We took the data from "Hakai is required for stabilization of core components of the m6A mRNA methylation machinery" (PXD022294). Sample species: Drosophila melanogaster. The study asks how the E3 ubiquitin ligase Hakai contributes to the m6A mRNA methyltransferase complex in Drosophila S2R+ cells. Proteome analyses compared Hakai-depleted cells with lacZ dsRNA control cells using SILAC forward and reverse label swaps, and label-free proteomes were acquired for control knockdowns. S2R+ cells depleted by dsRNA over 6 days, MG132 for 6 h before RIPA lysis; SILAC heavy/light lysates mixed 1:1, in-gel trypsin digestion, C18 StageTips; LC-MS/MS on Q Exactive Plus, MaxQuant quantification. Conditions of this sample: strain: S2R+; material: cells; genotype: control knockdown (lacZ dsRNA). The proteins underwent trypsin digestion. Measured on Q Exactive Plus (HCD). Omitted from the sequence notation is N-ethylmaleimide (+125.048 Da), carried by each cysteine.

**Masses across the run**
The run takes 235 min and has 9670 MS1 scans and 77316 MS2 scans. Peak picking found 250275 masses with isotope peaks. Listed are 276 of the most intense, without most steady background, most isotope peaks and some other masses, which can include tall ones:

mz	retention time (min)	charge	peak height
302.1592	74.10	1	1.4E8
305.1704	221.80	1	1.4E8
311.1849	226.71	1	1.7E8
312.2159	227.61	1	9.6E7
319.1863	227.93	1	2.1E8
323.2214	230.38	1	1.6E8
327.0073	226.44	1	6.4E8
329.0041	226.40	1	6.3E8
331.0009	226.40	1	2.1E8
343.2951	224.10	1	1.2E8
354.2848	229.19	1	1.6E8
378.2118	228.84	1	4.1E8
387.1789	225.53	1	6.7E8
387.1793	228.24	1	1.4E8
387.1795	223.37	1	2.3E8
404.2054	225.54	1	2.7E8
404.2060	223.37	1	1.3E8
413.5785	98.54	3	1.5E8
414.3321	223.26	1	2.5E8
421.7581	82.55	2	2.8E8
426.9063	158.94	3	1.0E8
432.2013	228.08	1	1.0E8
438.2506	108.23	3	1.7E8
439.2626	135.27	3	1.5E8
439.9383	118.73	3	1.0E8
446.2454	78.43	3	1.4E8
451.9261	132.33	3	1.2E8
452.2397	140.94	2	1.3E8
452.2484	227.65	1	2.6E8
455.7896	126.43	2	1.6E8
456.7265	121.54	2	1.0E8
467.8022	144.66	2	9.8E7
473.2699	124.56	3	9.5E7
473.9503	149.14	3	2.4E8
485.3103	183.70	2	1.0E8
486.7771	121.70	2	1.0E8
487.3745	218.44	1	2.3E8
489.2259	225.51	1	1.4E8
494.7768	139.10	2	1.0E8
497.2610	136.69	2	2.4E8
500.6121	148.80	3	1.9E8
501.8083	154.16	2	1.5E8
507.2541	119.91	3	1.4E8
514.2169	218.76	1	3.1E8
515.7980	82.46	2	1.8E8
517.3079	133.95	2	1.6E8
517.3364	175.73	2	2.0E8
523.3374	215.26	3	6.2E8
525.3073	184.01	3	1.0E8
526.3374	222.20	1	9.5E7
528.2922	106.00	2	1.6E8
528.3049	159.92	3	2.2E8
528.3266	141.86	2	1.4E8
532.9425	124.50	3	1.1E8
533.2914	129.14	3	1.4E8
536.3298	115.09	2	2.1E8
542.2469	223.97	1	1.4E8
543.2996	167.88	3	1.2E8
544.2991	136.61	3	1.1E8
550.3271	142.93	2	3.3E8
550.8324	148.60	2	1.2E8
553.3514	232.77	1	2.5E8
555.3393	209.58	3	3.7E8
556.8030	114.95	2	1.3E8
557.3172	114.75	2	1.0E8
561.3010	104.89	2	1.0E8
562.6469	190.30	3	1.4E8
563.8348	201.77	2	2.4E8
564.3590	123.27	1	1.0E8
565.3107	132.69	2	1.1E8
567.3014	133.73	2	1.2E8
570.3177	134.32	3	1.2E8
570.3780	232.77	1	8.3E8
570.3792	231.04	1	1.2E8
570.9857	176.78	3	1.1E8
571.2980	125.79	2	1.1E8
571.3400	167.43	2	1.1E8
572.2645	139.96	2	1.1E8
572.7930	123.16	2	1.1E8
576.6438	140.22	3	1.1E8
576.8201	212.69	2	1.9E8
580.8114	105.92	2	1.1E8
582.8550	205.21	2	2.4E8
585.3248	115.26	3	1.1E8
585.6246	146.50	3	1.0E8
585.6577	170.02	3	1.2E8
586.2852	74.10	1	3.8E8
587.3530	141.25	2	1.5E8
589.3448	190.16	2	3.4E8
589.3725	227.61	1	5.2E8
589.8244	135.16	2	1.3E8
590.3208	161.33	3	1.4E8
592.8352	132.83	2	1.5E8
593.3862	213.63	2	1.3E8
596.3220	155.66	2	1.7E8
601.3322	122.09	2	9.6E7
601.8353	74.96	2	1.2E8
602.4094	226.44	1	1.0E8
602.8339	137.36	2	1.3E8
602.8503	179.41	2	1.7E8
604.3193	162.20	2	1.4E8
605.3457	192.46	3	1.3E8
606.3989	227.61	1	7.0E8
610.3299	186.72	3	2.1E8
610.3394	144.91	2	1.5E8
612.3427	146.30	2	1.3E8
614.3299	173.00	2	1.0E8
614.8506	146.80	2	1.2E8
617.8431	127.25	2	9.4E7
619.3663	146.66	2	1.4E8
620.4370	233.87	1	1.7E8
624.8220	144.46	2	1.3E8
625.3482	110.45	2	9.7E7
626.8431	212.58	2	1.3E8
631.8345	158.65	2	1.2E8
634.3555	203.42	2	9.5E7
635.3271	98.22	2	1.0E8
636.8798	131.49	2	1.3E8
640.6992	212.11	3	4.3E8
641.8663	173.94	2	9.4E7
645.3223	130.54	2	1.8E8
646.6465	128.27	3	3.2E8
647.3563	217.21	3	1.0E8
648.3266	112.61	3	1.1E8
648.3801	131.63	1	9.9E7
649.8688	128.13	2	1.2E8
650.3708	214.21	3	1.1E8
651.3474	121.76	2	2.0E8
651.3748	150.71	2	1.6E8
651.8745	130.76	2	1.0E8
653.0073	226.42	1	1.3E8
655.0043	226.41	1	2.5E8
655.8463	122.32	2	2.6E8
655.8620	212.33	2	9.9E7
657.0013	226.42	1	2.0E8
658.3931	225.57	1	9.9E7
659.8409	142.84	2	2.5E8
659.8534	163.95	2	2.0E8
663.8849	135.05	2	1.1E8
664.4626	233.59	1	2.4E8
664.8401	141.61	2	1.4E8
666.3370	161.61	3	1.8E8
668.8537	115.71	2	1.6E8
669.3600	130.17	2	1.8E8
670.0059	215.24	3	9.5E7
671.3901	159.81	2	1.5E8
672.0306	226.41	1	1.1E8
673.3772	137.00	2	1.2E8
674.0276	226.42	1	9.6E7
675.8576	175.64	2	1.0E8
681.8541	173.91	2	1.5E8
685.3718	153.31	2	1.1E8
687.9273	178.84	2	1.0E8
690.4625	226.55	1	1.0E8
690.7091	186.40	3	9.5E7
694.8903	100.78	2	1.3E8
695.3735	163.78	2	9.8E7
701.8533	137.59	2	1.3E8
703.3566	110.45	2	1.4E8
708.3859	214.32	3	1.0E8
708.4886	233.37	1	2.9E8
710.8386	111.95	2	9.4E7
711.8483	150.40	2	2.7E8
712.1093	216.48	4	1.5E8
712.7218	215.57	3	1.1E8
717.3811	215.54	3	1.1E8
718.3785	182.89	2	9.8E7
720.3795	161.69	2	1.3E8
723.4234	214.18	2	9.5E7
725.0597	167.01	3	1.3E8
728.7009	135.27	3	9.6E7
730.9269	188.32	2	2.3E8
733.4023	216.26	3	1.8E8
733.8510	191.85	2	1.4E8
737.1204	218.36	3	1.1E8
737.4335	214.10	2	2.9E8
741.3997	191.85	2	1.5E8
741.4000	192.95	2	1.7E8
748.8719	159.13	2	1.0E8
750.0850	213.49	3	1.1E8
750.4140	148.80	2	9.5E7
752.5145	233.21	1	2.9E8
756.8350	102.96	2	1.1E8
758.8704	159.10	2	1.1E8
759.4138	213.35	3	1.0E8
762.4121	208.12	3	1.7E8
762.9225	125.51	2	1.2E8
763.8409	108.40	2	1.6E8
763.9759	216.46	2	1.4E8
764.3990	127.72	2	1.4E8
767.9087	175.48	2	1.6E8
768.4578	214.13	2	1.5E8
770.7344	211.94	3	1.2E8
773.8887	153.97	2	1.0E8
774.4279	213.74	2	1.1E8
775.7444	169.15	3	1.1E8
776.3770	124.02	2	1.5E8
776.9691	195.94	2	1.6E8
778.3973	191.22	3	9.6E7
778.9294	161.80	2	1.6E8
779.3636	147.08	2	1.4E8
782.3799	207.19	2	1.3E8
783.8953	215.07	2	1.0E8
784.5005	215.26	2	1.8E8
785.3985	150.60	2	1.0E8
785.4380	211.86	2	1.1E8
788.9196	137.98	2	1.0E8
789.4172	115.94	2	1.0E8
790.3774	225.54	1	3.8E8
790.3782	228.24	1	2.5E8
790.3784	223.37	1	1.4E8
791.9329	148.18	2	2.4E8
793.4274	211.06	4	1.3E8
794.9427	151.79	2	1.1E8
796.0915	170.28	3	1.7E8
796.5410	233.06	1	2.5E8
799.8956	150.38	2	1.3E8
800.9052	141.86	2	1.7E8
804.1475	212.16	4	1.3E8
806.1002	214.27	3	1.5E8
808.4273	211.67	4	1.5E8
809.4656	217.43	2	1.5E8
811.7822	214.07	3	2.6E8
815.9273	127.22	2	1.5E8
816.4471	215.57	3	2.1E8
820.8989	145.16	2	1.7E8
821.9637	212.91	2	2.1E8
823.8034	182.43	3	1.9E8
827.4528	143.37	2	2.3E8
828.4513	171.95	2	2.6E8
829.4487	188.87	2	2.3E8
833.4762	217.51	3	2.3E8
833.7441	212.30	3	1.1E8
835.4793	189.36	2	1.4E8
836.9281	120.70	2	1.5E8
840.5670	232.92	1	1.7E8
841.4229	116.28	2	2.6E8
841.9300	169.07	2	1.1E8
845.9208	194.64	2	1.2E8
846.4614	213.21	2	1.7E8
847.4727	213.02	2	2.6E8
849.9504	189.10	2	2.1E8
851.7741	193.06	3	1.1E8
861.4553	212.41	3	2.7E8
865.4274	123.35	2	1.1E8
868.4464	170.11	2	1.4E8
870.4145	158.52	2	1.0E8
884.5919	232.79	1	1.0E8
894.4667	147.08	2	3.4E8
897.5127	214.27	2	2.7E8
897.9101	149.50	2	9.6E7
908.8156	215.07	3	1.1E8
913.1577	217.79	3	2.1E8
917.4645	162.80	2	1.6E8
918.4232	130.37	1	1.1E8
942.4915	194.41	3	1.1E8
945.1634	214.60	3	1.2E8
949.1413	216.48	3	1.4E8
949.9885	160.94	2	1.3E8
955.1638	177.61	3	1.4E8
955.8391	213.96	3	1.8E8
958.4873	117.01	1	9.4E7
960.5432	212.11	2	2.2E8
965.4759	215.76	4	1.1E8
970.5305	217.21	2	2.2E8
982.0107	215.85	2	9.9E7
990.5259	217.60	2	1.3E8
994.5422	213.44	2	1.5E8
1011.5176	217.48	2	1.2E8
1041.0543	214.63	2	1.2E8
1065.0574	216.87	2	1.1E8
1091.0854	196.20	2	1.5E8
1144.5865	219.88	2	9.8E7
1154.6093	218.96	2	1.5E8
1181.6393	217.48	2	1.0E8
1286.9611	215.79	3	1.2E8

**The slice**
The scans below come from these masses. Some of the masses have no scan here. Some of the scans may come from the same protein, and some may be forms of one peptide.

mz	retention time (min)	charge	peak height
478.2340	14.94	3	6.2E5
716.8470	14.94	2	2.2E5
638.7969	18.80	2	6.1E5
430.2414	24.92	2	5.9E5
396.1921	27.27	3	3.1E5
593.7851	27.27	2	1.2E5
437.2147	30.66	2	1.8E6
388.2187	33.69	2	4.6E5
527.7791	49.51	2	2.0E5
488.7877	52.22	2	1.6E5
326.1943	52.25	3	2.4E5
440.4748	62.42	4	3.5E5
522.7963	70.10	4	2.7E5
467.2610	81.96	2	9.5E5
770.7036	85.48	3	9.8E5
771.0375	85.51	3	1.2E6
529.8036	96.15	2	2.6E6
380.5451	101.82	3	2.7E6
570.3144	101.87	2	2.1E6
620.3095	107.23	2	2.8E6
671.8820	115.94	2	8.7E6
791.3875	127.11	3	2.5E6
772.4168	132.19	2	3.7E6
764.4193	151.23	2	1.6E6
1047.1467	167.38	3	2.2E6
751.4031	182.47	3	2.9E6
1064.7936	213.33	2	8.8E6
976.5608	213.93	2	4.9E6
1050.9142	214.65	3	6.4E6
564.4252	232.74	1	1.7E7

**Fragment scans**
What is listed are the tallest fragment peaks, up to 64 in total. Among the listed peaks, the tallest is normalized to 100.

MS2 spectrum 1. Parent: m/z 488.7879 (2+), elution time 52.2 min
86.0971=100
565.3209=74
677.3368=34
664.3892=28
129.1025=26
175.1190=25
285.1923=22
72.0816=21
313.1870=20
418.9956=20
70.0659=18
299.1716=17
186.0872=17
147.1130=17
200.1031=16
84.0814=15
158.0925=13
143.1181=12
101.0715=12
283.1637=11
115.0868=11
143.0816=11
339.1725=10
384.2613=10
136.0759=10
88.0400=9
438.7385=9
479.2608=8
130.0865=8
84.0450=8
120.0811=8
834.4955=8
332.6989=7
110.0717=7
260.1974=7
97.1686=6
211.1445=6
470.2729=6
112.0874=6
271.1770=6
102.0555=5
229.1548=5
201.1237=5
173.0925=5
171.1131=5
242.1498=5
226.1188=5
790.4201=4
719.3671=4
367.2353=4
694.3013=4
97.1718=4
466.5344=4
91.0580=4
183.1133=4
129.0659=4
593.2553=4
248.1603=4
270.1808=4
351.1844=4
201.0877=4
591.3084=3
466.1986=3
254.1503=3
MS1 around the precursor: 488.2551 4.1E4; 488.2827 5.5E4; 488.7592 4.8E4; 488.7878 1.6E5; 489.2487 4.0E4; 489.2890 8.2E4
Peak annotations:
mz,ion
70.0659,immonium P
72.0816,immonium V
86.0971,immonium L/I
101.0715,int AG-CO
110.0717,immonium H
112.0874,immonium R-NH3
115.0868,a2
129.0659,int AG
143.0816,b2
143.1181,int GI-CO
158.0925,y1-NH3
171.1131,int GI
175.1190,y1
200.1031,b3
242.1498,int AGI
254.1503,int PVG
270.1808,int GIV
283.1637,y5(2+)
285.1923,a4
313.1870,b4
332.6989,y6(2+)
367.2353,int GIVP
565.3209,y5
664.3892,y6
834.4955,y8
Potential peptides:
1. AAGIVPVGHR	confident, 98%
Source protein: HECT-type E3 ubiquitin transferase (HUWE1, X2JF73)

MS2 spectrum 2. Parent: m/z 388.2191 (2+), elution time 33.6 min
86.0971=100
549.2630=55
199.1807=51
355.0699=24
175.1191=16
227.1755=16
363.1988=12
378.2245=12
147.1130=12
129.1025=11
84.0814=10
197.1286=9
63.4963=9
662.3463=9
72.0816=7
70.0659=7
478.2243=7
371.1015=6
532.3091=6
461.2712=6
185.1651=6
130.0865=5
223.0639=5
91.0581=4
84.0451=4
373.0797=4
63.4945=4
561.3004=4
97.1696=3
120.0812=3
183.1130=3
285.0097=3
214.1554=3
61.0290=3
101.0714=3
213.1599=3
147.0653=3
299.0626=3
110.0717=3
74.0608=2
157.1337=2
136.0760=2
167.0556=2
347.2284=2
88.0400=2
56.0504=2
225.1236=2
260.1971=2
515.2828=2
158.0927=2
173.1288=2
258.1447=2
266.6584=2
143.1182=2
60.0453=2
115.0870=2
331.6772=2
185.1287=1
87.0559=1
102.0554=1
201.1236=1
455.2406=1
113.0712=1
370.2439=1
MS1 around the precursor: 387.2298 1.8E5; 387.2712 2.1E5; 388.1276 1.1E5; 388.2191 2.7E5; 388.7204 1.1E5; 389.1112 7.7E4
Peak annotations:
mz,ion
60.0453,immonium S
74.0608,immonium T
86.0971,immonium L/I
88.0400,immonium D
157.1337,int LA-CO
158.0927,y1-NH3
175.1191,y1
185.1287,int LA
199.1807,a2
227.1755,b2
331.6772,y6(2+)
363.1988,y3
478.2243,y4
549.2630,y5
662.3463,y6
Potential peptides:
1. LLADSTR	likely, 75%
Source protein: HECT-type E3 ubiquitin transferase (HUWE1, X2JF73), if the peptide is right

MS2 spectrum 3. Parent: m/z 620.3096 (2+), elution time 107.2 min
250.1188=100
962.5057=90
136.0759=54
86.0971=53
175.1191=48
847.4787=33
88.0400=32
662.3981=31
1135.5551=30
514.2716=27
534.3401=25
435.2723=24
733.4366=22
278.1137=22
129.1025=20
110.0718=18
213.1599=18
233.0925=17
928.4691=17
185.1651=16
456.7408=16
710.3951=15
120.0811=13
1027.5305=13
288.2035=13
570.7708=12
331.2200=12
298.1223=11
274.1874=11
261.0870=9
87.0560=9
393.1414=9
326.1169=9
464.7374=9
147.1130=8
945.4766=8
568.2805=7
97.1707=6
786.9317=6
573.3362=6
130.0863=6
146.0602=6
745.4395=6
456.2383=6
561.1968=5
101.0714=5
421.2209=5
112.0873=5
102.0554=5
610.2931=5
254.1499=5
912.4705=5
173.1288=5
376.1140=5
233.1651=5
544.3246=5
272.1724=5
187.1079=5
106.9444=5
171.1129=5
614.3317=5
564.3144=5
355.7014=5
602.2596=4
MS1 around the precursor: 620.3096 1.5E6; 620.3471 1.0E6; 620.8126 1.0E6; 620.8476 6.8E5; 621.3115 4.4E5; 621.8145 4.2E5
Peak annotations:
mz,ion
86.0971,immonium L/I
87.0560,a1
88.0400,immonium D
101.0714,immonium Q
112.0873,immonium R-NH3
120.0811,immonium F
136.0759,immonium Y
175.1191,y1
250.1188,a2
261.0870,b2-NH3
278.1137,b2
288.2035,y2
376.1140,b3-NH3
393.1414,b3
435.2723,y3
534.3401,y4
561.1968,b5-NH3
662.3981,y5
733.4366,y6
847.4787,y7
945.4766,y8-NH3
962.5057,y8
Potential peptides:
1. NYDNAQVFIR	confident, 99%
Source protein: HECT-type E3 ubiquitin transferase (HUWE1, X2JF73)

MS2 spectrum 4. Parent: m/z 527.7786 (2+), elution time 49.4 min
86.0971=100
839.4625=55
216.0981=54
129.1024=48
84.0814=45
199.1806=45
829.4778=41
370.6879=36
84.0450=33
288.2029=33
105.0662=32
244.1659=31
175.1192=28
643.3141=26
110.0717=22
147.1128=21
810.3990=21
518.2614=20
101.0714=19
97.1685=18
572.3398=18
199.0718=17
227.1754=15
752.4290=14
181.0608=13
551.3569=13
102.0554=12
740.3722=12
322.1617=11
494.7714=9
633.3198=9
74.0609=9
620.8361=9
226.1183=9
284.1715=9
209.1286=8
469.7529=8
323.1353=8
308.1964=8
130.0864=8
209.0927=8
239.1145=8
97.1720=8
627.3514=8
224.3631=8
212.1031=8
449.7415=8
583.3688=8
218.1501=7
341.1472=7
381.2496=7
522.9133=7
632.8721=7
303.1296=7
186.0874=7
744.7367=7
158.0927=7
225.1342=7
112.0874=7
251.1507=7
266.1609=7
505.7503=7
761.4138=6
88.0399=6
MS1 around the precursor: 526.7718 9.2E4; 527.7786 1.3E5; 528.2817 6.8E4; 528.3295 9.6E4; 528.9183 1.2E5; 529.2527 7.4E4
Peak annotations:
mz,ion
84.0450,immonium Q-NH3
84.0814,immonium K-NH3
86.0971,immonium L/I
101.0714,immonium Q
129.1024,y1-H2O
130.0864,y1-NH3
147.1128,y1
199.0718,b2-NH3
216.0981,b2
244.1659,y2
303.1296,b3
308.1964,int PPI
551.3569,y5
752.4290,y8
839.4625,y9
Potential peptides:
1. SQSGGSPPIPK	confident, 99%
Source protein: HECT-type E3 ubiquitin transferase (HUWE1, X2JF73)

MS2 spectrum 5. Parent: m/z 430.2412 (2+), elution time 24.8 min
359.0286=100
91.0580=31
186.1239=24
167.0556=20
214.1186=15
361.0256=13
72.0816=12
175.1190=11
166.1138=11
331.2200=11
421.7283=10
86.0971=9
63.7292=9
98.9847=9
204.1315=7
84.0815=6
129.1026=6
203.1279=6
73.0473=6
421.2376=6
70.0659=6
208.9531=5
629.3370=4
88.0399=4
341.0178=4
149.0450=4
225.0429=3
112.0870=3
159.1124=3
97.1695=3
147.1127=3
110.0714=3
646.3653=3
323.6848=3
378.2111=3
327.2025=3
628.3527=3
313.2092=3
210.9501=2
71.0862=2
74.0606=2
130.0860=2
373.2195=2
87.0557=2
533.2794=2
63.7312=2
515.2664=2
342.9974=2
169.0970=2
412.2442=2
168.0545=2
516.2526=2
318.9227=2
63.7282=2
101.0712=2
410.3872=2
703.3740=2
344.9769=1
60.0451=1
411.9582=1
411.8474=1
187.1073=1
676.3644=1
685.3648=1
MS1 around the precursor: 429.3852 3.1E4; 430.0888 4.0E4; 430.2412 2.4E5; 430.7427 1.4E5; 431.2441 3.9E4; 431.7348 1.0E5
Peak annotations:
mz,ion
60.0451,immonium S
72.0816,immonium V
86.0971,immonium L/I
87.0557,a1
88.0399,immonium D
112.0870,immonium R-NH3
175.1190,y1
186.1239,a2
214.1186,b2
313.2092,y2-H2O
323.6848,y5(2+)
327.2025,b3
331.2200,y2
373.2195,y6(2+)
421.2376,prec-H2O(2+)
421.7283,prec-NH3(2+)
515.2664,y4-H2O
516.2526,y4-NH3
533.2794,y4
628.3527,y5-H2O
629.3370,y5-NH3
646.3653,y5
685.3648,b6
Potential peptides:
1. NVLSDRR	confident, 98%
Source protein: HECT-type E3 ubiquitin transferase (HUWE1, X2JF73)

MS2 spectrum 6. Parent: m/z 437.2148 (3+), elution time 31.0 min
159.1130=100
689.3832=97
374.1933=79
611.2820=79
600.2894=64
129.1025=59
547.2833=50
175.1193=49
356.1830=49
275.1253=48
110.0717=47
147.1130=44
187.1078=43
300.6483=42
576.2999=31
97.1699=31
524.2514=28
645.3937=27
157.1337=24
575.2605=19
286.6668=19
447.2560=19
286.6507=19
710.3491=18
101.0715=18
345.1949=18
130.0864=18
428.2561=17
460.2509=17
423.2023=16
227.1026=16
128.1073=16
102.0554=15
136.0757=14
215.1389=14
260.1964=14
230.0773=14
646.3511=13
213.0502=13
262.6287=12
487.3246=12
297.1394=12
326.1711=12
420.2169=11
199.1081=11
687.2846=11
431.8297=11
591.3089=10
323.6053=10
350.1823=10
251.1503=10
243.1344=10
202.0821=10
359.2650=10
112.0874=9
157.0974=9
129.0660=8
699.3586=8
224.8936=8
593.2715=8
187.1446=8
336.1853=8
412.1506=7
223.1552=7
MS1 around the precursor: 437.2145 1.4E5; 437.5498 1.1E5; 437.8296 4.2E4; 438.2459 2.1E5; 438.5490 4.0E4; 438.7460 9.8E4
Peak annotations:
mz,ion
102.0554,immonium E
110.0717,immonium H
112.0874,immonium R-NH3
175.1193,y1
262.6287,y4(2+)
275.1253,b2
297.1394,y5-H2O(2+)
300.6483,b5(2+)
326.1711,int VPE
350.1823,b6(2+)
356.1830,b3-H2O
374.1933,b3
423.2023,y3
460.2509,y4-CH4SO
524.2514,y4
547.2833,y5-CH4SO
593.2715,y5-H2O
600.2894,b5
611.2820,y5
646.3511,y6-CH4SO
699.3586,b6
710.3491,y6
Potential peptides:
1. HHVPEVSTM[Oxidation]TR	confident, 99%
Source protein: HECT-type E3 ubiquitin transferase (HUWE1, X2JF73)

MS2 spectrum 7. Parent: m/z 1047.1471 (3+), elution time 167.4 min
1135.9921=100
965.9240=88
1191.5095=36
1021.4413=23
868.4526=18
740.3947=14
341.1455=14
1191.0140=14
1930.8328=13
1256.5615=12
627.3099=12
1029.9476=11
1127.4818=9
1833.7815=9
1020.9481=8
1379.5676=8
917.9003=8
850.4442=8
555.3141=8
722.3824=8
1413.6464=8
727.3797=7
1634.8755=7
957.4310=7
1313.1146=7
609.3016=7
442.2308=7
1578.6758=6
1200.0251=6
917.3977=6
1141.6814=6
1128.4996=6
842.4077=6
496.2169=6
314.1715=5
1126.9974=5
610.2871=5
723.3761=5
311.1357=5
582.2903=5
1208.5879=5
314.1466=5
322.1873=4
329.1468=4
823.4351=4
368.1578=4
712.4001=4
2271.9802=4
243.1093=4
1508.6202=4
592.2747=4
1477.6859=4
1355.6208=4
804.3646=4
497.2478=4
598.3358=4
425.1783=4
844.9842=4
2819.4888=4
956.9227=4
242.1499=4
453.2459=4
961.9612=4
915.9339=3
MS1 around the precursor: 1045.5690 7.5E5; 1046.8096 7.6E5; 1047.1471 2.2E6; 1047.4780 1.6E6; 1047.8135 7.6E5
Peak annotations:
mz,ion
242.1499,int LQ
243.1093,b3
314.1466,b4
314.1715,int AEL
322.1873,y2
329.1468,int GAAE
341.1455,int QPD
368.1578,b5-NH3
496.2169,b6-H2O
592.2747,int PDQPPG
598.3358,y4
609.3016,b7-H2O
610.2871,b7-NH3
627.3099,b7
712.4001,a8
722.3824,b8-H2O
727.3797,y5
740.3947,b8
842.4077,y6
850.4442,b9-H2O
868.4526,b9
917.3977,y15(2+)
917.9003,y15(2+) M+1
956.9227,y16-H2O(2+)
957.4310,y7
965.9240,y16(2+)
1020.9481,y17-H2O(2+)
1021.4413,y17-NH3(2+)
1029.9476,y17(2+)
1126.9974,y19-H2O(2+)
1127.4818,y19-NH3(2+)
1135.9921,y19(2+)
1191.0140,y20-H2O(2+)
1191.5095,y20-NH3(2+)
1200.0251,y20(2+)
1208.5879,b12
1256.5615,y21(2+)
1313.1146,y22(2+)
1379.5676,y10
1578.6758,y12
1833.7815,y15
1930.8328,y16
Potential peptides:
1. GQGAAELLQPDQPPGTAQGCHDDELYFR as its M+1 isotope	confident, 99%
Source protein: HECT-type E3 ubiquitin transferase (HUWE1, X2JF73)

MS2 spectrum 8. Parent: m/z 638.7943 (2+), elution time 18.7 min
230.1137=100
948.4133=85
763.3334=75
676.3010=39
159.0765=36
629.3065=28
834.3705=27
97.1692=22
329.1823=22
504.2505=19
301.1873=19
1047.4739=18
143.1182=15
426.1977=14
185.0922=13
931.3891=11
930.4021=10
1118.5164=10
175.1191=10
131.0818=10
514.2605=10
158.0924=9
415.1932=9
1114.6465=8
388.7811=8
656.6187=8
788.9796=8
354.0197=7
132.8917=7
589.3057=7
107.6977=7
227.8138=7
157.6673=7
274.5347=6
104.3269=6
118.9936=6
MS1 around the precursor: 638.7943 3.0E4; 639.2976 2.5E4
Peak annotations:
mz,ion
131.0818,a2
158.0924,y1-NH3
159.0765,b2
175.1191,y1
230.1137,b3
301.1873,a4
329.1823,b4
426.1977,b5-NH3
504.2505,y5
514.2605,b6
676.3010,y7
763.3334,y8
834.3705,y9
930.4021,y10-H2O
931.3891,y10-NH3
948.4133,y10
1047.4739,y11
1118.5164,y12
Potential peptides:
1. SAAVNASGDGSANR	confident, 99%
Source protein: HECT-type E3 ubiquitin transferase (HUWE1, X2JF73)

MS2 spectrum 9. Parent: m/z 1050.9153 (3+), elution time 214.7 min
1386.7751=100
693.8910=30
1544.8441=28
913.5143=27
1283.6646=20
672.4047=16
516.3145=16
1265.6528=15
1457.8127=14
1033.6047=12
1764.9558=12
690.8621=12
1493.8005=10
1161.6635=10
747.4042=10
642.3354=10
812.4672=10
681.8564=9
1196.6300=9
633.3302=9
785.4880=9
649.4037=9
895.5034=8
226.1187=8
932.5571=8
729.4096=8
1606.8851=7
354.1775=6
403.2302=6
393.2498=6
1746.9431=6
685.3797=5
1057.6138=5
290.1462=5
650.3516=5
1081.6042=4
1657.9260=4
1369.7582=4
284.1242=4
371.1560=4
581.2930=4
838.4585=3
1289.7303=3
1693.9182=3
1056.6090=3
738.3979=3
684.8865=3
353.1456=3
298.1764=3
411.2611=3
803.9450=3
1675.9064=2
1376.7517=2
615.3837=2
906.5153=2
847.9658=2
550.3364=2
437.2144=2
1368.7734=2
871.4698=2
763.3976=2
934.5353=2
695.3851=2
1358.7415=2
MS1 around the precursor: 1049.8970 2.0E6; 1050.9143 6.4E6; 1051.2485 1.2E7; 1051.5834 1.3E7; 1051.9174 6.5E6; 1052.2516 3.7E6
Peak annotations:
mz,ion
226.1187,int PQ
284.1242,int PAD
290.1462,y2
298.1764,int SPL
354.1775,int PQQ
371.1560,int PADS
393.2498,y7(2+)
403.2302,y3
411.2611,int SPLI
516.3145,y4
550.3364,b5
581.2930,int PADSPL
615.3837,y5
633.3302,b12-H2O(2+)
642.3354,b12(2+)
649.4037,b6
672.4047,y6
681.8564,b13-H2O(2+)
684.8865,y12-H2O(2+)
685.3797,y12-NH3(2+)
690.8621,b13(2+)
693.8910,y12(2+)
729.4096,y13(2+)
738.3979,b14-H2O(2+)
747.4042,b14(2+)
785.4880,y7
803.9450,b15(2+)
812.4672,b7
838.4585,b16-H2O(2+)
895.5034,b8-H2O
913.5143,b8
932.5571,y8
934.5353,y17(2+)
1033.6047,y9
1081.6042,b10
1161.6635,y10
1196.6300,b11
1265.6528,b12-H2O
1283.6646,b12
1289.7303,y11
1368.7734,y12-H2O
1369.7582,y12-NH3
1386.7751,y12
1457.8127,y13
1493.8005,b14
1544.8441,y14
1606.8851,b15
1657.9260,y15
1675.9064,b16-H2O
1693.9182,b16
1746.9431,b17-H2O
1764.9558,b17
Potential peptides:
1. VLLSHVYTPADSPLISAPQQTFLGVLLDR	confident, 99%
Source protein: HECT-type E3 ubiquitin transferase (HUWE1, X2JF73)

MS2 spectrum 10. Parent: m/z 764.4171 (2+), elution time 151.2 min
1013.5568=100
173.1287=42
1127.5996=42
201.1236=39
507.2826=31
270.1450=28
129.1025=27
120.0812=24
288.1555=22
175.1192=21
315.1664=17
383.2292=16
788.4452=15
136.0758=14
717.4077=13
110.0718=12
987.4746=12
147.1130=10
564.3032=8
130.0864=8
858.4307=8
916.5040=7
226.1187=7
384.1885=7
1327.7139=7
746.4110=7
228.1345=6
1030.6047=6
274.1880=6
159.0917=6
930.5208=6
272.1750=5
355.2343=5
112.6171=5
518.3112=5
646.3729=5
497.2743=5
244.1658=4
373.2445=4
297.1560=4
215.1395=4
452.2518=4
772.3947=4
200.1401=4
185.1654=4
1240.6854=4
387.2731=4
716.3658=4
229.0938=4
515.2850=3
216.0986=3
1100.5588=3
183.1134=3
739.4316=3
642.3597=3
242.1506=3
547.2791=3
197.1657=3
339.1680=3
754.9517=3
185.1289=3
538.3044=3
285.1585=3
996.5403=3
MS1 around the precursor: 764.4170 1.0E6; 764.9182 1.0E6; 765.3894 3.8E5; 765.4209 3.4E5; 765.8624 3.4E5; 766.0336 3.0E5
Peak annotations:
mz,ion
173.1287,a2
175.1192,y1
183.1134,b2-H2O
200.1401,int IN-CO
201.1236,b2
226.1187,int PQ
228.1345,int IN
270.1450,b3-H2O
274.1880,y2
288.1555,b3
297.1560,int PQA
315.1664,int SIN
383.2292,b4-H2O
387.2731,y3
497.2743,b5-H2O
507.2826,y9(2+)
515.2850,b5
518.3112,y4
564.3032,y10(2+)
646.3729,y5
717.4077,y6
788.4452,y7
916.5040,y8
1013.5568,y9
1127.5996,y10
1240.6854,y11
1327.7139,y12
Potential peptides:
1. SISINPQAAQMIVR	confident, 99%
Source protein: HECT-type E3 ubiquitin transferase (HUWE1, X2JF73)

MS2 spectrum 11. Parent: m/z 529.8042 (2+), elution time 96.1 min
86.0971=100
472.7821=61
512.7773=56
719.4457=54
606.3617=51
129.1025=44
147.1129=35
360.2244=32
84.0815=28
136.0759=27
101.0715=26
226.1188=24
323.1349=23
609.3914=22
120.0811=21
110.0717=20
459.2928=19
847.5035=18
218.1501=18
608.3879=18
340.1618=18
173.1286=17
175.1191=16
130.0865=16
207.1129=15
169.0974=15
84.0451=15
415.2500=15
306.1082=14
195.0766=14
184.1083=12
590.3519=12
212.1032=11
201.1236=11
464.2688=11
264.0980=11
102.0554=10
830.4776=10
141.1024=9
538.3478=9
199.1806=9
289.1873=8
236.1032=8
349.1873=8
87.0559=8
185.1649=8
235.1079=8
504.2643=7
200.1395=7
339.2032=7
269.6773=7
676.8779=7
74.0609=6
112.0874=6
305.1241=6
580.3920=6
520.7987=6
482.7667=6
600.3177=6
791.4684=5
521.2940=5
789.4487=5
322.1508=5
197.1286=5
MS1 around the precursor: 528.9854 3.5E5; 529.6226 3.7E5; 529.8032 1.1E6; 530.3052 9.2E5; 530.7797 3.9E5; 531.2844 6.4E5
Peak annotations:
mz,ion
84.0451,immonium Q-NH3
84.0815,immonium K-NH3
86.0971,immonium L/I
87.0559,a1
101.0715,immonium Q
120.0811,immonium F
129.1025,y1-H2O
130.0865,y1-NH3
147.1129,y1
184.1083,a2
195.0766,b2-NH3
200.1395,y2-H2O
201.1236,y2-NH3
212.1032,b2
218.1501,y2
226.1188,int PQ
289.1873,y3
322.1508,b3-H2O
323.1349,b3-NH3
339.2032,int PQI
340.1618,b3
360.2244,y4
459.2928,y5
464.2688,y9-NH3(2+)
472.7821,y9(2+)
520.7987,prec-H2O(2+)
521.2940,prec-NH3(2+)
600.3177,b5
606.3617,y6
719.4457,y7
830.4776,y8-NH3
847.5035,y8
Potential peptides:
1. NPQIFVAAAK	confident, 99%
Source protein: HECT-type E3 ubiquitin transferase (HUWE1, X2JF73)

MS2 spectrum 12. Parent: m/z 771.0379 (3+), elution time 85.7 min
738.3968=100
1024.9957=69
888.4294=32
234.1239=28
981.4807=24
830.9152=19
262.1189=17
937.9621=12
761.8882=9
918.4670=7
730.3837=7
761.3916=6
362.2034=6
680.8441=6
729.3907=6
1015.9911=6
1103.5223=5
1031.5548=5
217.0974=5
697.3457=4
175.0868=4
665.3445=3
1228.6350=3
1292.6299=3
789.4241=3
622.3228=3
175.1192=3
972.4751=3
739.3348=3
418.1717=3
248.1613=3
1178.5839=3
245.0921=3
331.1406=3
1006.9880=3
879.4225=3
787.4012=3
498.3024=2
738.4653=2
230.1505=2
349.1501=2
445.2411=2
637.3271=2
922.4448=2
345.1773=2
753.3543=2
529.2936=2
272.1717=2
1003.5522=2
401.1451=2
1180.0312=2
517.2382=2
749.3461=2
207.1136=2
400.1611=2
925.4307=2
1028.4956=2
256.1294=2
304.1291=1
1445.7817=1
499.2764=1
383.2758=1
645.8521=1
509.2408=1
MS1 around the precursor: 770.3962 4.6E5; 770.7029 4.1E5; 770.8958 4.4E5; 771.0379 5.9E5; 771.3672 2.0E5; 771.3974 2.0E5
Peak annotations:
mz,ion
175.1192,y1
234.1239,a2
245.0921,b2-NH3
262.1189,b2
272.1717,y2
331.1406,b3-H2O
349.1501,b3
418.1717,b4-H2O
517.2382,b5-H2O
529.2936,y9(2+)
637.3271,y11(2+)
680.8441,y12(2+)
730.3837,y13(2+)
787.4012,y14(2+)
830.9152,y15(2+)
879.4225,y16-H2O(2+)
888.4294,y16(2+)
937.9621,y17(2+)
972.4751,y18-H2O(2+)
981.4807,y18(2+)
1015.9911,y19-H2O(2+)
1024.9957,y19(2+)
Potential peptides:
1. NFSSVDSNVSSETQTTTRPPR as its M+1 isotope	confident, 99%
Source protein: HECT-type E3 ubiquitin transferase (HUWE1, X2JF73)

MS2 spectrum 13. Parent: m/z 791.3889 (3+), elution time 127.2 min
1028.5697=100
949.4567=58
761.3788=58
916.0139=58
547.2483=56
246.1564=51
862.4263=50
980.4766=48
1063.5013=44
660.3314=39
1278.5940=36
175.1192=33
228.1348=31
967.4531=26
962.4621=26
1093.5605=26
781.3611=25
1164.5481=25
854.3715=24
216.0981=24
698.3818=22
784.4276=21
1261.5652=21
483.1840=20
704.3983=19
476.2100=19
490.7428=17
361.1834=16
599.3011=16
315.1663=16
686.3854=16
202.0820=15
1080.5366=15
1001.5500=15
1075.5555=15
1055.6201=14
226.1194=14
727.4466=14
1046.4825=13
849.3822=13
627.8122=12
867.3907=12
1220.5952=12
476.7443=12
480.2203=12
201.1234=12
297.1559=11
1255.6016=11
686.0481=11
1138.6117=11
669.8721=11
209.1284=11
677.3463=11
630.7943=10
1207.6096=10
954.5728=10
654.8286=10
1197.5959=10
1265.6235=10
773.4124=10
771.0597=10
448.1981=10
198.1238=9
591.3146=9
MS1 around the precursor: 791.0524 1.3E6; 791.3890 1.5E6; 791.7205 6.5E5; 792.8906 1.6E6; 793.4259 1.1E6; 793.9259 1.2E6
Peak annotations:
mz,ion
175.1192,y1
202.0820,int NS
216.0981,int NT
228.1348,int IN
246.1564,y2
297.1559,int KGE-H2O
315.1663,int KGE
361.1834,y3
476.2100,y4
490.7428,b8(2+)
547.2483,y5
630.7943,y12-H2O(2+)
654.8286,b11(2+)
660.3314,y6
761.3788,y7
849.3822,b7-H2O
862.4263,y8
867.3907,b7
949.4567,y9
962.4621,b8-H2O
980.4766,b8
1046.4825,y10-NH3
1063.5013,y10
1075.5555,b9-H2O
1093.5605,b9
1164.5481,y11
1207.6096,b10
1261.5652,y12-NH3
1278.5940,y12
Potential peptides:
1. EM[Oxidation]LKGEYLINTNSTTLADDAR as its M+1 isotope	confident, 99%
Source protein: HECT-type E3 ubiquitin transferase (HUWE1, X2JF73)

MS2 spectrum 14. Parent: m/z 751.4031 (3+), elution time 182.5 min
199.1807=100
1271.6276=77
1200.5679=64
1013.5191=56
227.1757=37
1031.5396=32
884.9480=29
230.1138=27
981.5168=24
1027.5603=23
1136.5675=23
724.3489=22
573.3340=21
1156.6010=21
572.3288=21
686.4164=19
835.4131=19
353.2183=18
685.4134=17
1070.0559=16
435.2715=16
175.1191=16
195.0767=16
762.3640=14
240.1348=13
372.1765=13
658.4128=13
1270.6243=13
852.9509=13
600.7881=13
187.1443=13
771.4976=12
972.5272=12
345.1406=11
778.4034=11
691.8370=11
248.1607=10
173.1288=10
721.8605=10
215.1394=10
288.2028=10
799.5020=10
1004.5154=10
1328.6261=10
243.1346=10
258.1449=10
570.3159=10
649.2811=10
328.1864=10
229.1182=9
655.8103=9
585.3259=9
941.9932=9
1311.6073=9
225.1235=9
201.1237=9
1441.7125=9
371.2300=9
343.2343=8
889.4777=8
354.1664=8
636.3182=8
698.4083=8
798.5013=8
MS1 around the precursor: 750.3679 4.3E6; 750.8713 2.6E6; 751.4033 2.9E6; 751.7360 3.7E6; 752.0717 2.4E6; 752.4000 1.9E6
Peak annotations:
mz,ion
199.1807,a2
227.1757,b2
240.1348,int IGS-H2O
248.1607,y2
258.1449,int IGS
328.1864,int IVD
343.2343,a4
353.2183,b4-H2O
371.2300,b4
600.7881,y10(2+)
655.8103,y11-H2O(2+)
698.4083,b7
835.4131,y14(2+)
852.9509,y15-CH4SO(2+)
884.9480,y15(2+)
981.5168,y18-CH4SO(2+)
1004.5154,y18-H2O(2+)
1013.5191,y18(2+)
1070.0559,y19(2+)
1136.5675,y10-CH4SO
1200.5679,y10
1311.6073,y11-NH3
1328.6261,y11
1441.7125,y12
Potential peptides:
1. IIGSIVDLLQPSHQM[Oxidation]LNETK	confident, 99%
Source protein: HECT-type E3 ubiquitin transferase (HUWE1, X2JF73)
Likely also present: TQDECILHFLR/2 at m/z 750.37, with y1 175.1191, b2 230.1138, y2 288.2028, b3 345.1406, y3 435.2715, y4 572.3288, y5 685.4134, y6 798.5013, y9 1270.6243

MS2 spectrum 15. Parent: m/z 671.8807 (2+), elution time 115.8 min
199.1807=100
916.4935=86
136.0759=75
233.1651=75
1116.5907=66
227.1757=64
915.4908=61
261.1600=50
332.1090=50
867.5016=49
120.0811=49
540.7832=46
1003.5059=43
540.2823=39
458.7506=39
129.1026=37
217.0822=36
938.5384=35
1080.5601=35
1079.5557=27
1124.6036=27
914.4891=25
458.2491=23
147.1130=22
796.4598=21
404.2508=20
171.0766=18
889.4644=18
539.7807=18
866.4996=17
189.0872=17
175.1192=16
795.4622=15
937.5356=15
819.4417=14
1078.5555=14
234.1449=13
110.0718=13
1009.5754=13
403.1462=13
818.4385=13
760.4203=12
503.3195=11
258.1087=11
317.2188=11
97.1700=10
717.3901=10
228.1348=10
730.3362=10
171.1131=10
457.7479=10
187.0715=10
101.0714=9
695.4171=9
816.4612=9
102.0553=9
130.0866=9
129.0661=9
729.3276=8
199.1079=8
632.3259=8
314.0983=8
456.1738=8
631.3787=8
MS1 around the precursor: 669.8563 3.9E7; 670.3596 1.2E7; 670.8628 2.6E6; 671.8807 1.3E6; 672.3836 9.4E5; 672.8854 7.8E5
Peak annotations:
mz,ion
101.0714,immonium Q
102.0553,immonium E
129.1026,y1-H2O
130.0866,y1-NH3
147.1130,y1
199.1807,a2
227.1757,b2
234.1449,y2
404.2508,y4
503.3195,y5
631.3787,y6
760.4203,y7
889.4644,y8
1003.5059,y9
1116.5907,y10
Potential peptides:
1. IILNEEQVGLSK	confident, 99%
Source protein: HECT-type E3 ubiquitin transferase (HUWE1, X2JF73)

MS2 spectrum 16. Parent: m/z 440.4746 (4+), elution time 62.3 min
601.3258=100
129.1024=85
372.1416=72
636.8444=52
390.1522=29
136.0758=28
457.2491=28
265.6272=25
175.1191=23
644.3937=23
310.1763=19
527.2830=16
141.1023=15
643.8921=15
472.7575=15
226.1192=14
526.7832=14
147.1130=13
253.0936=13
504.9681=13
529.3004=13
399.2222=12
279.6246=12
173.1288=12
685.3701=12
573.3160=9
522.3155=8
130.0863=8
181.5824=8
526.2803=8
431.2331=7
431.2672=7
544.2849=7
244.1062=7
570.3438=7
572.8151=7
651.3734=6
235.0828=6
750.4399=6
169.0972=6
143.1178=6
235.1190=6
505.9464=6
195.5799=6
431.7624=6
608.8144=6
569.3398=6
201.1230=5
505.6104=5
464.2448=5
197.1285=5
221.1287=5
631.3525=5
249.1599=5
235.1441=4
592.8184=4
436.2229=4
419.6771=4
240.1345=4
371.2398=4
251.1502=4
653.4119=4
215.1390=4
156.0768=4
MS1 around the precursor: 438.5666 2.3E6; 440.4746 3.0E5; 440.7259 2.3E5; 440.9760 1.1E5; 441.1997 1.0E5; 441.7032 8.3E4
Peak annotations:
mz,ion
141.1023,int PA-CO
169.0972,int PA
173.1288,int SI-CO
175.1191,y1
195.5799,b3(2+)
201.1230,int SI
226.1192,int PAG
235.0828,b2-H2O
235.1190,int HP
244.1062,b4(2+)
253.0936,b2
279.6246,b5(2+)
372.1416,b3-H2O
390.1522,b3
399.2222,y7(2+)
436.2229,prec-NH3(4+)
457.2491,y13(3+)
464.2448,y8-NH3(2+)
472.7575,y8(2+)
529.3004,y9(2+)
544.2849,y5
572.8151,y10(2+)
573.3160,y10(2+) M+1
592.8184,y11-NH3(2+)
601.3258,y11(2+)
636.8444,y12(2+)
685.3701,y13(2+)
Potential peptides:
1. HDHPAGSIFPRPSANR	confident, 99%
Source protein: HECT-type E3 ubiquitin transferase (HUWE1, X2JF73)

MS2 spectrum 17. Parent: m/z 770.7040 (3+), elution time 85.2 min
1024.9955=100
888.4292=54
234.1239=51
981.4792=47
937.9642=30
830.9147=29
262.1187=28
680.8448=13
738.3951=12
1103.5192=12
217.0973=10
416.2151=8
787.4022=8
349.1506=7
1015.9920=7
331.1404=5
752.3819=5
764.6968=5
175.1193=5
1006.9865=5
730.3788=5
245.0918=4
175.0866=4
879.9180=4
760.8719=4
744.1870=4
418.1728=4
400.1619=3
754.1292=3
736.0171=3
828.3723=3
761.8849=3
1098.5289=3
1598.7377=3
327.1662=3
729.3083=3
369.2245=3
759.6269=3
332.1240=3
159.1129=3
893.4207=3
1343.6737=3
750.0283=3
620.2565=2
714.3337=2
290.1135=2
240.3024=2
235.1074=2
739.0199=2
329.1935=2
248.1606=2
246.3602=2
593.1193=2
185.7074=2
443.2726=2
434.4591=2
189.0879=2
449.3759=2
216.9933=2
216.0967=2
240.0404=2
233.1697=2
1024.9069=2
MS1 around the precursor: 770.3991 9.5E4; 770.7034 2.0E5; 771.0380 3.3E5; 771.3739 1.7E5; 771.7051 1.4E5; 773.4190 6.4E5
Peak annotations:
mz,ion
175.1193,y1
217.0973,int FS-H2O
234.1239,a2
235.1074,int FS
245.0918,b2-NH3
262.1187,b2
331.1404,b3-H2O
332.1240,b3-NH3
349.1506,b3
369.2245,y3
418.1728,b4-H2O
680.8448,y12(2+)
730.3788,y13(2+)
764.6968,prec-H2O(3+)
787.4022,y14(2+)
830.9147,y15(2+)
879.9180,y16-NH3(2+)
888.4292,y16(2+)
937.9642,y17(2+)
981.4792,y18(2+)
1015.9920,y19-H2O(2+)
1024.9955,y19(2+)
1098.5289,y20(2+)
Potential peptides:
1. NFSSVDSNVSSETQTTTRPPR	confident, 99%
Source protein: HECT-type E3 ubiquitin transferase (HUWE1, X2JF73)

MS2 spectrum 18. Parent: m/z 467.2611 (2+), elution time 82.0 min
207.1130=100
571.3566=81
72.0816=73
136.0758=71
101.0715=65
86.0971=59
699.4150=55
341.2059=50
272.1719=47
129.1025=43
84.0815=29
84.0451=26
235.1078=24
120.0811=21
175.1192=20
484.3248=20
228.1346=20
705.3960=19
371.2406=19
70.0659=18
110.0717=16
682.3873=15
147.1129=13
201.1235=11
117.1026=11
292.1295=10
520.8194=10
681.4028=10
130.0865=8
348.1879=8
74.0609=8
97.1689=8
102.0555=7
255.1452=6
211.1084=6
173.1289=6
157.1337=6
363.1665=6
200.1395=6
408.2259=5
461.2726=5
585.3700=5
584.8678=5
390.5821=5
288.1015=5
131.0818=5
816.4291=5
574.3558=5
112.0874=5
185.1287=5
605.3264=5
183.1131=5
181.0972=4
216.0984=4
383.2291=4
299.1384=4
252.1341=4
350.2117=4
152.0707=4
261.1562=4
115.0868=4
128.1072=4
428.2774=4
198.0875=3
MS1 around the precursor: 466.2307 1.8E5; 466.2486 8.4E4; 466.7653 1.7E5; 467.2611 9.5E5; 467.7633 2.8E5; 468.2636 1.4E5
Peak annotations:
mz,ion
70.0659,immonium P
72.0816,immonium V
84.0451,immonium Q-NH3
86.0971,immonium L/I
101.0715,immonium Q
112.0874,immonium R-NH3
136.0758,immonium Y
173.1289,int SL-CO
175.1192,y1
183.1131,int SL-H2O
198.0875,int QS-H2O
201.1235,int SL
207.1130,a2
216.0984,int QS
235.1078,b2
255.1452,y2-NH3
272.1719,y2
292.1295,int YQ
341.2059,y6-H2O(2+)
350.2117,y6(2+)
363.1665,b3
371.2406,y3
484.3248,y4
571.3566,y5
681.4028,y6-H2O
682.3873,y6-NH3
699.4150,y6
Potential peptides:
1. AYQSLVPR	confident, 99%
Source protein: HECT-type E3 ubiquitin transferase (HUWE1, X2JF73)

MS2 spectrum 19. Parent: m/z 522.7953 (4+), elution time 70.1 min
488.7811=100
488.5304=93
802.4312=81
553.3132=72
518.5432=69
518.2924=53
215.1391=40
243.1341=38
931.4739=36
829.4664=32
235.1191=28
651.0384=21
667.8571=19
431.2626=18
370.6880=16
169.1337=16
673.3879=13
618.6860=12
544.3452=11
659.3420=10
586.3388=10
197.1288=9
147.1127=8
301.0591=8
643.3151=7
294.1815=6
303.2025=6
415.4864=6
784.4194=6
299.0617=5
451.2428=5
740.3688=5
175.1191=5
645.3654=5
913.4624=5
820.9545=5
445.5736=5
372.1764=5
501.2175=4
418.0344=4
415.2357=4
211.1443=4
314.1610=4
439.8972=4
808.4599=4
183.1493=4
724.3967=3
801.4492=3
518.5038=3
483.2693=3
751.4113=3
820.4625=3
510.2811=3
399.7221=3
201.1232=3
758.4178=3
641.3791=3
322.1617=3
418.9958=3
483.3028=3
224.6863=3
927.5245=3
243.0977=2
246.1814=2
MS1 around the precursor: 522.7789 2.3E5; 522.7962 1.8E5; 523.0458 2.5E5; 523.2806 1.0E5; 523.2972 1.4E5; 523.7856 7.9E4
Peak annotations:
mz,ion
175.1191,y1
235.1191,b2
294.1815,int PPV
314.1610,b3-H2O
445.5736,y12(3+)
483.2693,y13(3+)
488.5304,y18(4+)
488.7811,y18(4+) M+1
510.2811,y4
518.2924,prec-H2O(4+)
518.5432,prec-NH3(4+)
553.3132,y15(3+)
586.3388,y16(3+)
618.6860,y17(3+)
641.3791,b6
651.0384,y18(3+)
659.3420,y12-NH3(2+)
667.8571,y12(2+)
724.3967,y13(2+)
820.4625,y15-H2O(2+)
820.9545,y15-NH3(2+)
829.4664,y15(2+)
927.5245,y17(2+)
Potential peptides:
1. HPPVPLLPSSGRPSRPHTR	probable, 90%
Source protein: HECT-type E3 ubiquitin transferase (HUWE1, X2JF73)
Likely also present: IEEEIGAGVK/2 at m/z 522.78, with y1 147.1127, b2 243.1341, y2 246.1814, y3 303.2025, b3 372.1764, y5 431.2626, b4 501.2175, y6 544.3452, y7 673.3879, y8 802.4312, y9 931.4739

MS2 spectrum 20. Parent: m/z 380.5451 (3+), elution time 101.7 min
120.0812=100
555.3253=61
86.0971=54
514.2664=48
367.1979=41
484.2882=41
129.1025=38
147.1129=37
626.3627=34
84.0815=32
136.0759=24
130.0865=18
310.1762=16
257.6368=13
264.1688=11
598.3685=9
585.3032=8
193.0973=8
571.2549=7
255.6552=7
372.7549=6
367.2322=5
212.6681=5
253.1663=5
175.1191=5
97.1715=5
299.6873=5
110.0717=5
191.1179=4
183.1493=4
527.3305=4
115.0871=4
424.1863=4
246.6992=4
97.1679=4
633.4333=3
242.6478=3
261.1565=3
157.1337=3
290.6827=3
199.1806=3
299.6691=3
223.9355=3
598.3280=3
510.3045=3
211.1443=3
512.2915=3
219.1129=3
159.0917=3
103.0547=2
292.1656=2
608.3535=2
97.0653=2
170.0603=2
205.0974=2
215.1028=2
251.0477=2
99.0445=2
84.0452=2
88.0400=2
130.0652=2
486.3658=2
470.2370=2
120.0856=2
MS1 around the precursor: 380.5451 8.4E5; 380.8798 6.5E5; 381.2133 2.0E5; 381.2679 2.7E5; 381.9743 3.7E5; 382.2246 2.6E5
Peak annotations:
mz,ion
84.0815,immonium K-NH3
86.0971,immonium L/I
88.0400,immonium D
120.0812,immonium F
129.1025,y1-H2O
130.0865,y1-NH3
136.0759,immonium Y
147.1129,y1
191.1179,int AF-CO
205.0974,int FG
215.1028,int VD
219.1129,int AF
242.6478,b4(2+)
253.1663,b2-NH3
257.6368,y4(2+)
292.1656,y2-H2O
310.1762,y2
367.1979,y3
484.2882,b4
514.2664,y4
527.3305,a5
555.3253,b5
585.3032,y5
598.3685,a6
608.3535,b6-H2O
626.3627,b6
Potential peptides:
1. LRVDAAFGYK	confident, 99%
Source protein: HECT-type E3 ubiquitin transferase (HUWE1, X2JF73)

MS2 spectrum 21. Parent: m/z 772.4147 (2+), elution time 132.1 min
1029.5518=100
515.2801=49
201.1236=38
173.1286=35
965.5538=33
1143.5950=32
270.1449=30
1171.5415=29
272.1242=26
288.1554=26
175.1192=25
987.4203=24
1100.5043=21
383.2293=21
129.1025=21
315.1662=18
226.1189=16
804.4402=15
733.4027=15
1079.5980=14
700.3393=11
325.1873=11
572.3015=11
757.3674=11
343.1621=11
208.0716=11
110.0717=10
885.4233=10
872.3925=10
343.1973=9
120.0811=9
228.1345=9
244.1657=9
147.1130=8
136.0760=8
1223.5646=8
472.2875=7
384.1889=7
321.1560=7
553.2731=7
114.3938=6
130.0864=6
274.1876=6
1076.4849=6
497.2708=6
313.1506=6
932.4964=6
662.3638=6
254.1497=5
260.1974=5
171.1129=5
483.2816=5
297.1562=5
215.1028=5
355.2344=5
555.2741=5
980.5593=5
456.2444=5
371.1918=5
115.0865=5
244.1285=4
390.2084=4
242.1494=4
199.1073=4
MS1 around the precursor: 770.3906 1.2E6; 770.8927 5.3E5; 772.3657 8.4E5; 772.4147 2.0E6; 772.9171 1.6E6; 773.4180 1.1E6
Compared with scan 10, this peptide measures about 16.00 Da heavier. Shared peaks include scan 10's b2, b3, b5, y1 and y2. Moved by the same mass: scan 10's y5 to 662.3638, y6 to 733.4027, y7 to 804.4402, y8 to 932.4964, y9 to 1029.5518.
Peak annotations:
mz,ion
173.1286,a2
175.1192,y1
201.1236,b2
226.1189,int PQ
228.1345,int IN
270.1449,b3-H2O
274.1876,y2
288.1554,b3
297.1562,int PQA
315.1662,int SIN
325.1873,int INP
383.2293,b4-H2O
497.2708,b5-H2O
515.2801,b5
572.3015,y10(2+)
662.3638,y5
733.4027,y6
804.4402,y7
932.4964,y8
965.5538,y9-CH4SO
1029.5518,y9
1079.5980,y10-CH4SO
1143.5950,y10
Potential peptides:
1. SISINPQAAQM[Oxidation]IVR	confident, 99%
Source protein: HECT-type E3 ubiquitin transferase (HUWE1, X2JF73)

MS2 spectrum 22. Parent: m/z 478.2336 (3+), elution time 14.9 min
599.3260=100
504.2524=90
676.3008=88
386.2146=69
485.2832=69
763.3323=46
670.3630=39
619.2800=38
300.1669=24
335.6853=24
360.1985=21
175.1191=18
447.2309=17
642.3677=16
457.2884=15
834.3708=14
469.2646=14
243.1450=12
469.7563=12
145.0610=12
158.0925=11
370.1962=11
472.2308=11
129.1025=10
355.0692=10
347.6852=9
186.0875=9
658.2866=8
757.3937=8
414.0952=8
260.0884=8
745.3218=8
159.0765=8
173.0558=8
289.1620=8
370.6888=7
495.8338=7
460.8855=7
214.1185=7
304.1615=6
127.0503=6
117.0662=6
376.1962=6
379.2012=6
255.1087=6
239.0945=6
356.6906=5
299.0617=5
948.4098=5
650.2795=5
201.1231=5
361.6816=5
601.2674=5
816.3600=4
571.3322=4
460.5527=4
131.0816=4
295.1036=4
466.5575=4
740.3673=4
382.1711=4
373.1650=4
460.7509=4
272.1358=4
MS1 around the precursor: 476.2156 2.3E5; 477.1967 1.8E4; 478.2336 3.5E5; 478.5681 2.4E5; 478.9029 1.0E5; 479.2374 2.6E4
Against scan 8, this peptide measures about 156.10 Da heavier. Recurring here: scan 8's y1, y5, y7, y8, y9 and y10. Moved by the same mass: scan 8's b3 to 386.2146 (b4 here), b4 to 485.2832 (b5 here), b6 to 670.3630 (b7 here).
Peak annotations:
mz,ion
117.0662,int SG-CO
127.0503,int SG-H2O
131.0816,int SA-CO
145.0610,int SG
158.0925,b3(2+)
159.0765,int SA
173.0558,int GD
175.1191,y1
186.0875,int NA
214.1185,int VN
243.1450,b5(2+)
260.0884,int SGD
272.1358,y2-NH3
289.1620,y2
300.1669,b6(2+)
335.6853,b7(2+)
360.1985,y3
370.1962,b8-H2O(2+)
370.6888,b8-NH3(2+)
373.1650,y8-H2O(2+)
379.2012,b8(2+)
382.1711,y8(2+)
386.2146,b4
447.2309,y4
457.2884,a5
472.2308,prec-H2O(3+)
485.2832,b5
504.2524,y5
571.3322,a6
599.3260,b6
601.2674,y6-H2O
619.2800,y6
642.3677,a7
658.2866,y7-H2O
670.3630,b7
676.3008,y7
740.3673,b8-NH3
745.3218,y8-H2O
757.3937,b8
763.3323,y8
816.3600,y9-H2O
834.3708,y9
948.4098,y10
Potential peptides:
1. RSAAVNASGDGSANR	confident, 99%
Source protein: HECT-type E3 ubiquitin transferase (HUWE1, X2JF73)

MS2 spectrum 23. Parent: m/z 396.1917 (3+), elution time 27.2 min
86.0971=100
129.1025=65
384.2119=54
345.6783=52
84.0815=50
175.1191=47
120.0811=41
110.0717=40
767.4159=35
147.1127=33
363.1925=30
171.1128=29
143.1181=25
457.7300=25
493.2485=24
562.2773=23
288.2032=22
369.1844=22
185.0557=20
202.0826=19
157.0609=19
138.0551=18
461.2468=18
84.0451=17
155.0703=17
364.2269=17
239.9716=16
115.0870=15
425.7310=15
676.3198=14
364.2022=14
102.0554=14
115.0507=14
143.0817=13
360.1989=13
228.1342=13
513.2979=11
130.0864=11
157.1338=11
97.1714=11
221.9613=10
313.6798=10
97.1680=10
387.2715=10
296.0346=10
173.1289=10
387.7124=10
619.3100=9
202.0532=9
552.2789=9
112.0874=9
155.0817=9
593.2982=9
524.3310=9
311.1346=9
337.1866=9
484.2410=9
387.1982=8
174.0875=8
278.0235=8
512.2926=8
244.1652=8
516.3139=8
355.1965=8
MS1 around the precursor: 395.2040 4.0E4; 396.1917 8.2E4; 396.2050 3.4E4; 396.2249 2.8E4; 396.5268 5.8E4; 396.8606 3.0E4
Peak annotations:
mz,ion
84.0451,immonium E-H2O
86.0971,immonium L/I
102.0554,immonium E
110.0717,immonium H
112.0874,immonium R-NH3
174.0875,a2
175.1191,y1
185.0557,b2-NH3
202.0826,b2
288.2032,y2
384.2119,y7(2+)
387.2715,y3
425.7310,y8-CH4SO(2+)
457.7300,y8(2+)
461.2468,y9-CH4SO(2+)
484.2410,y9-H2O(2+)
493.2485,y9(2+)
524.3310,y4
767.4159,y7
Potential peptides:
1. SNAM[Oxidation]GGEHVLR	confident, 99%
Source protein: HECT-type E3 ubiquitin transferase (HUWE1, X2JF73)

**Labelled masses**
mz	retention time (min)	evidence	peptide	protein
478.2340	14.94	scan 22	RSAAVNASGDGSANR	HUWE1
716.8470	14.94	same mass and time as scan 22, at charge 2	RSAAVNASGDGSANR	HUWE1
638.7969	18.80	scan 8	SAAVNASGDGSANR	HUWE1
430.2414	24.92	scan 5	NVLSDRR	HUWE1
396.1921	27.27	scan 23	SNAM[Oxidation]GGEHVLR	HUWE1
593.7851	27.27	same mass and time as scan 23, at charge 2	SNAM[Oxidation]GGEHVLR	HUWE1
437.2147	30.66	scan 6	HHVPEVSTM[Oxidation]TR	HUWE1
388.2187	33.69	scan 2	LLADSTR (uncertain)	HUWE1, if the peptide is right
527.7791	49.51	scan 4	SQSGGSPPIPK	HUWE1
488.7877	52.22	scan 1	AAGIVPVGHR	HUWE1
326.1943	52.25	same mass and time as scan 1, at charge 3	AAGIVPVGHR	HUWE1
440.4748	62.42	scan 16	HDHPAGSIFPRPSANR	HUWE1
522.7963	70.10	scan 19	HPPVPLLPSSGRPSRPHTR	HUWE1
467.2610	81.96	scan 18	AYQSLVPR	HUWE1
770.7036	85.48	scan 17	NFSSVDSNVSSETQTTTRPPR	HUWE1
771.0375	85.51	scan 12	NFSSVDSNVSSETQTTTRPPR as its M+1 isotope	HUWE1
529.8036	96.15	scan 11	NPQIFVAAAK	HUWE1
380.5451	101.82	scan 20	LRVDAAFGYK	HUWE1
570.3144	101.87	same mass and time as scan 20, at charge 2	LRVDAAFGYK	HUWE1
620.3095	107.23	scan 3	NYDNAQVFIR	HUWE1
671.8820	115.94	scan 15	IILNEEQVGLSK	HUWE1
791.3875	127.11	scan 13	EM[Oxidation]LKGEYLINTNSTTLADDAR as its M+1 isotope	HUWE1
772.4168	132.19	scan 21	SISINPQAAQM[Oxidation]IVR	HUWE1
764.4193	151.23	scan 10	SISINPQAAQMIVR	HUWE1
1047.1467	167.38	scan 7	GQGAAELLQPDQPPGTAQGCHDDELYFR as its M+1 isotope	HUWE1
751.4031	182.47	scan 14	IIGSIVDLLQPSHQM[Oxidation]LNETK	HUWE1
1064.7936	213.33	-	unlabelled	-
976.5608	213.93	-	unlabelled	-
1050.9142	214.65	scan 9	VLLSHVYTPADSPLISAPQQTFLGVLLDR	HUWE1
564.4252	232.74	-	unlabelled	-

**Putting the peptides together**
- Scans 1, 3, 4, 5, 6, 7, 8, 9, 10, 11, 12, 13, 14, 15, 16, 17, 18, 19, 20, 21, 22 and 23: 20 peptides of HECT-type E3 ubiquitin transferase (HUWE1, X2JF73). These scans cover residues 1930-1940, 1945-1956, 1962-1981, 1994-2003, 2052-2061, 2077-2107, 2178-2205, 2274-2310, 2318-2328, 2513-2523, 2528-2534, 2878-2892, 3302-3322, 3389-3407, 3460-3475, 3958-3967 and 3983-3996 of its 5151 residues. Scan 2 may belong here too.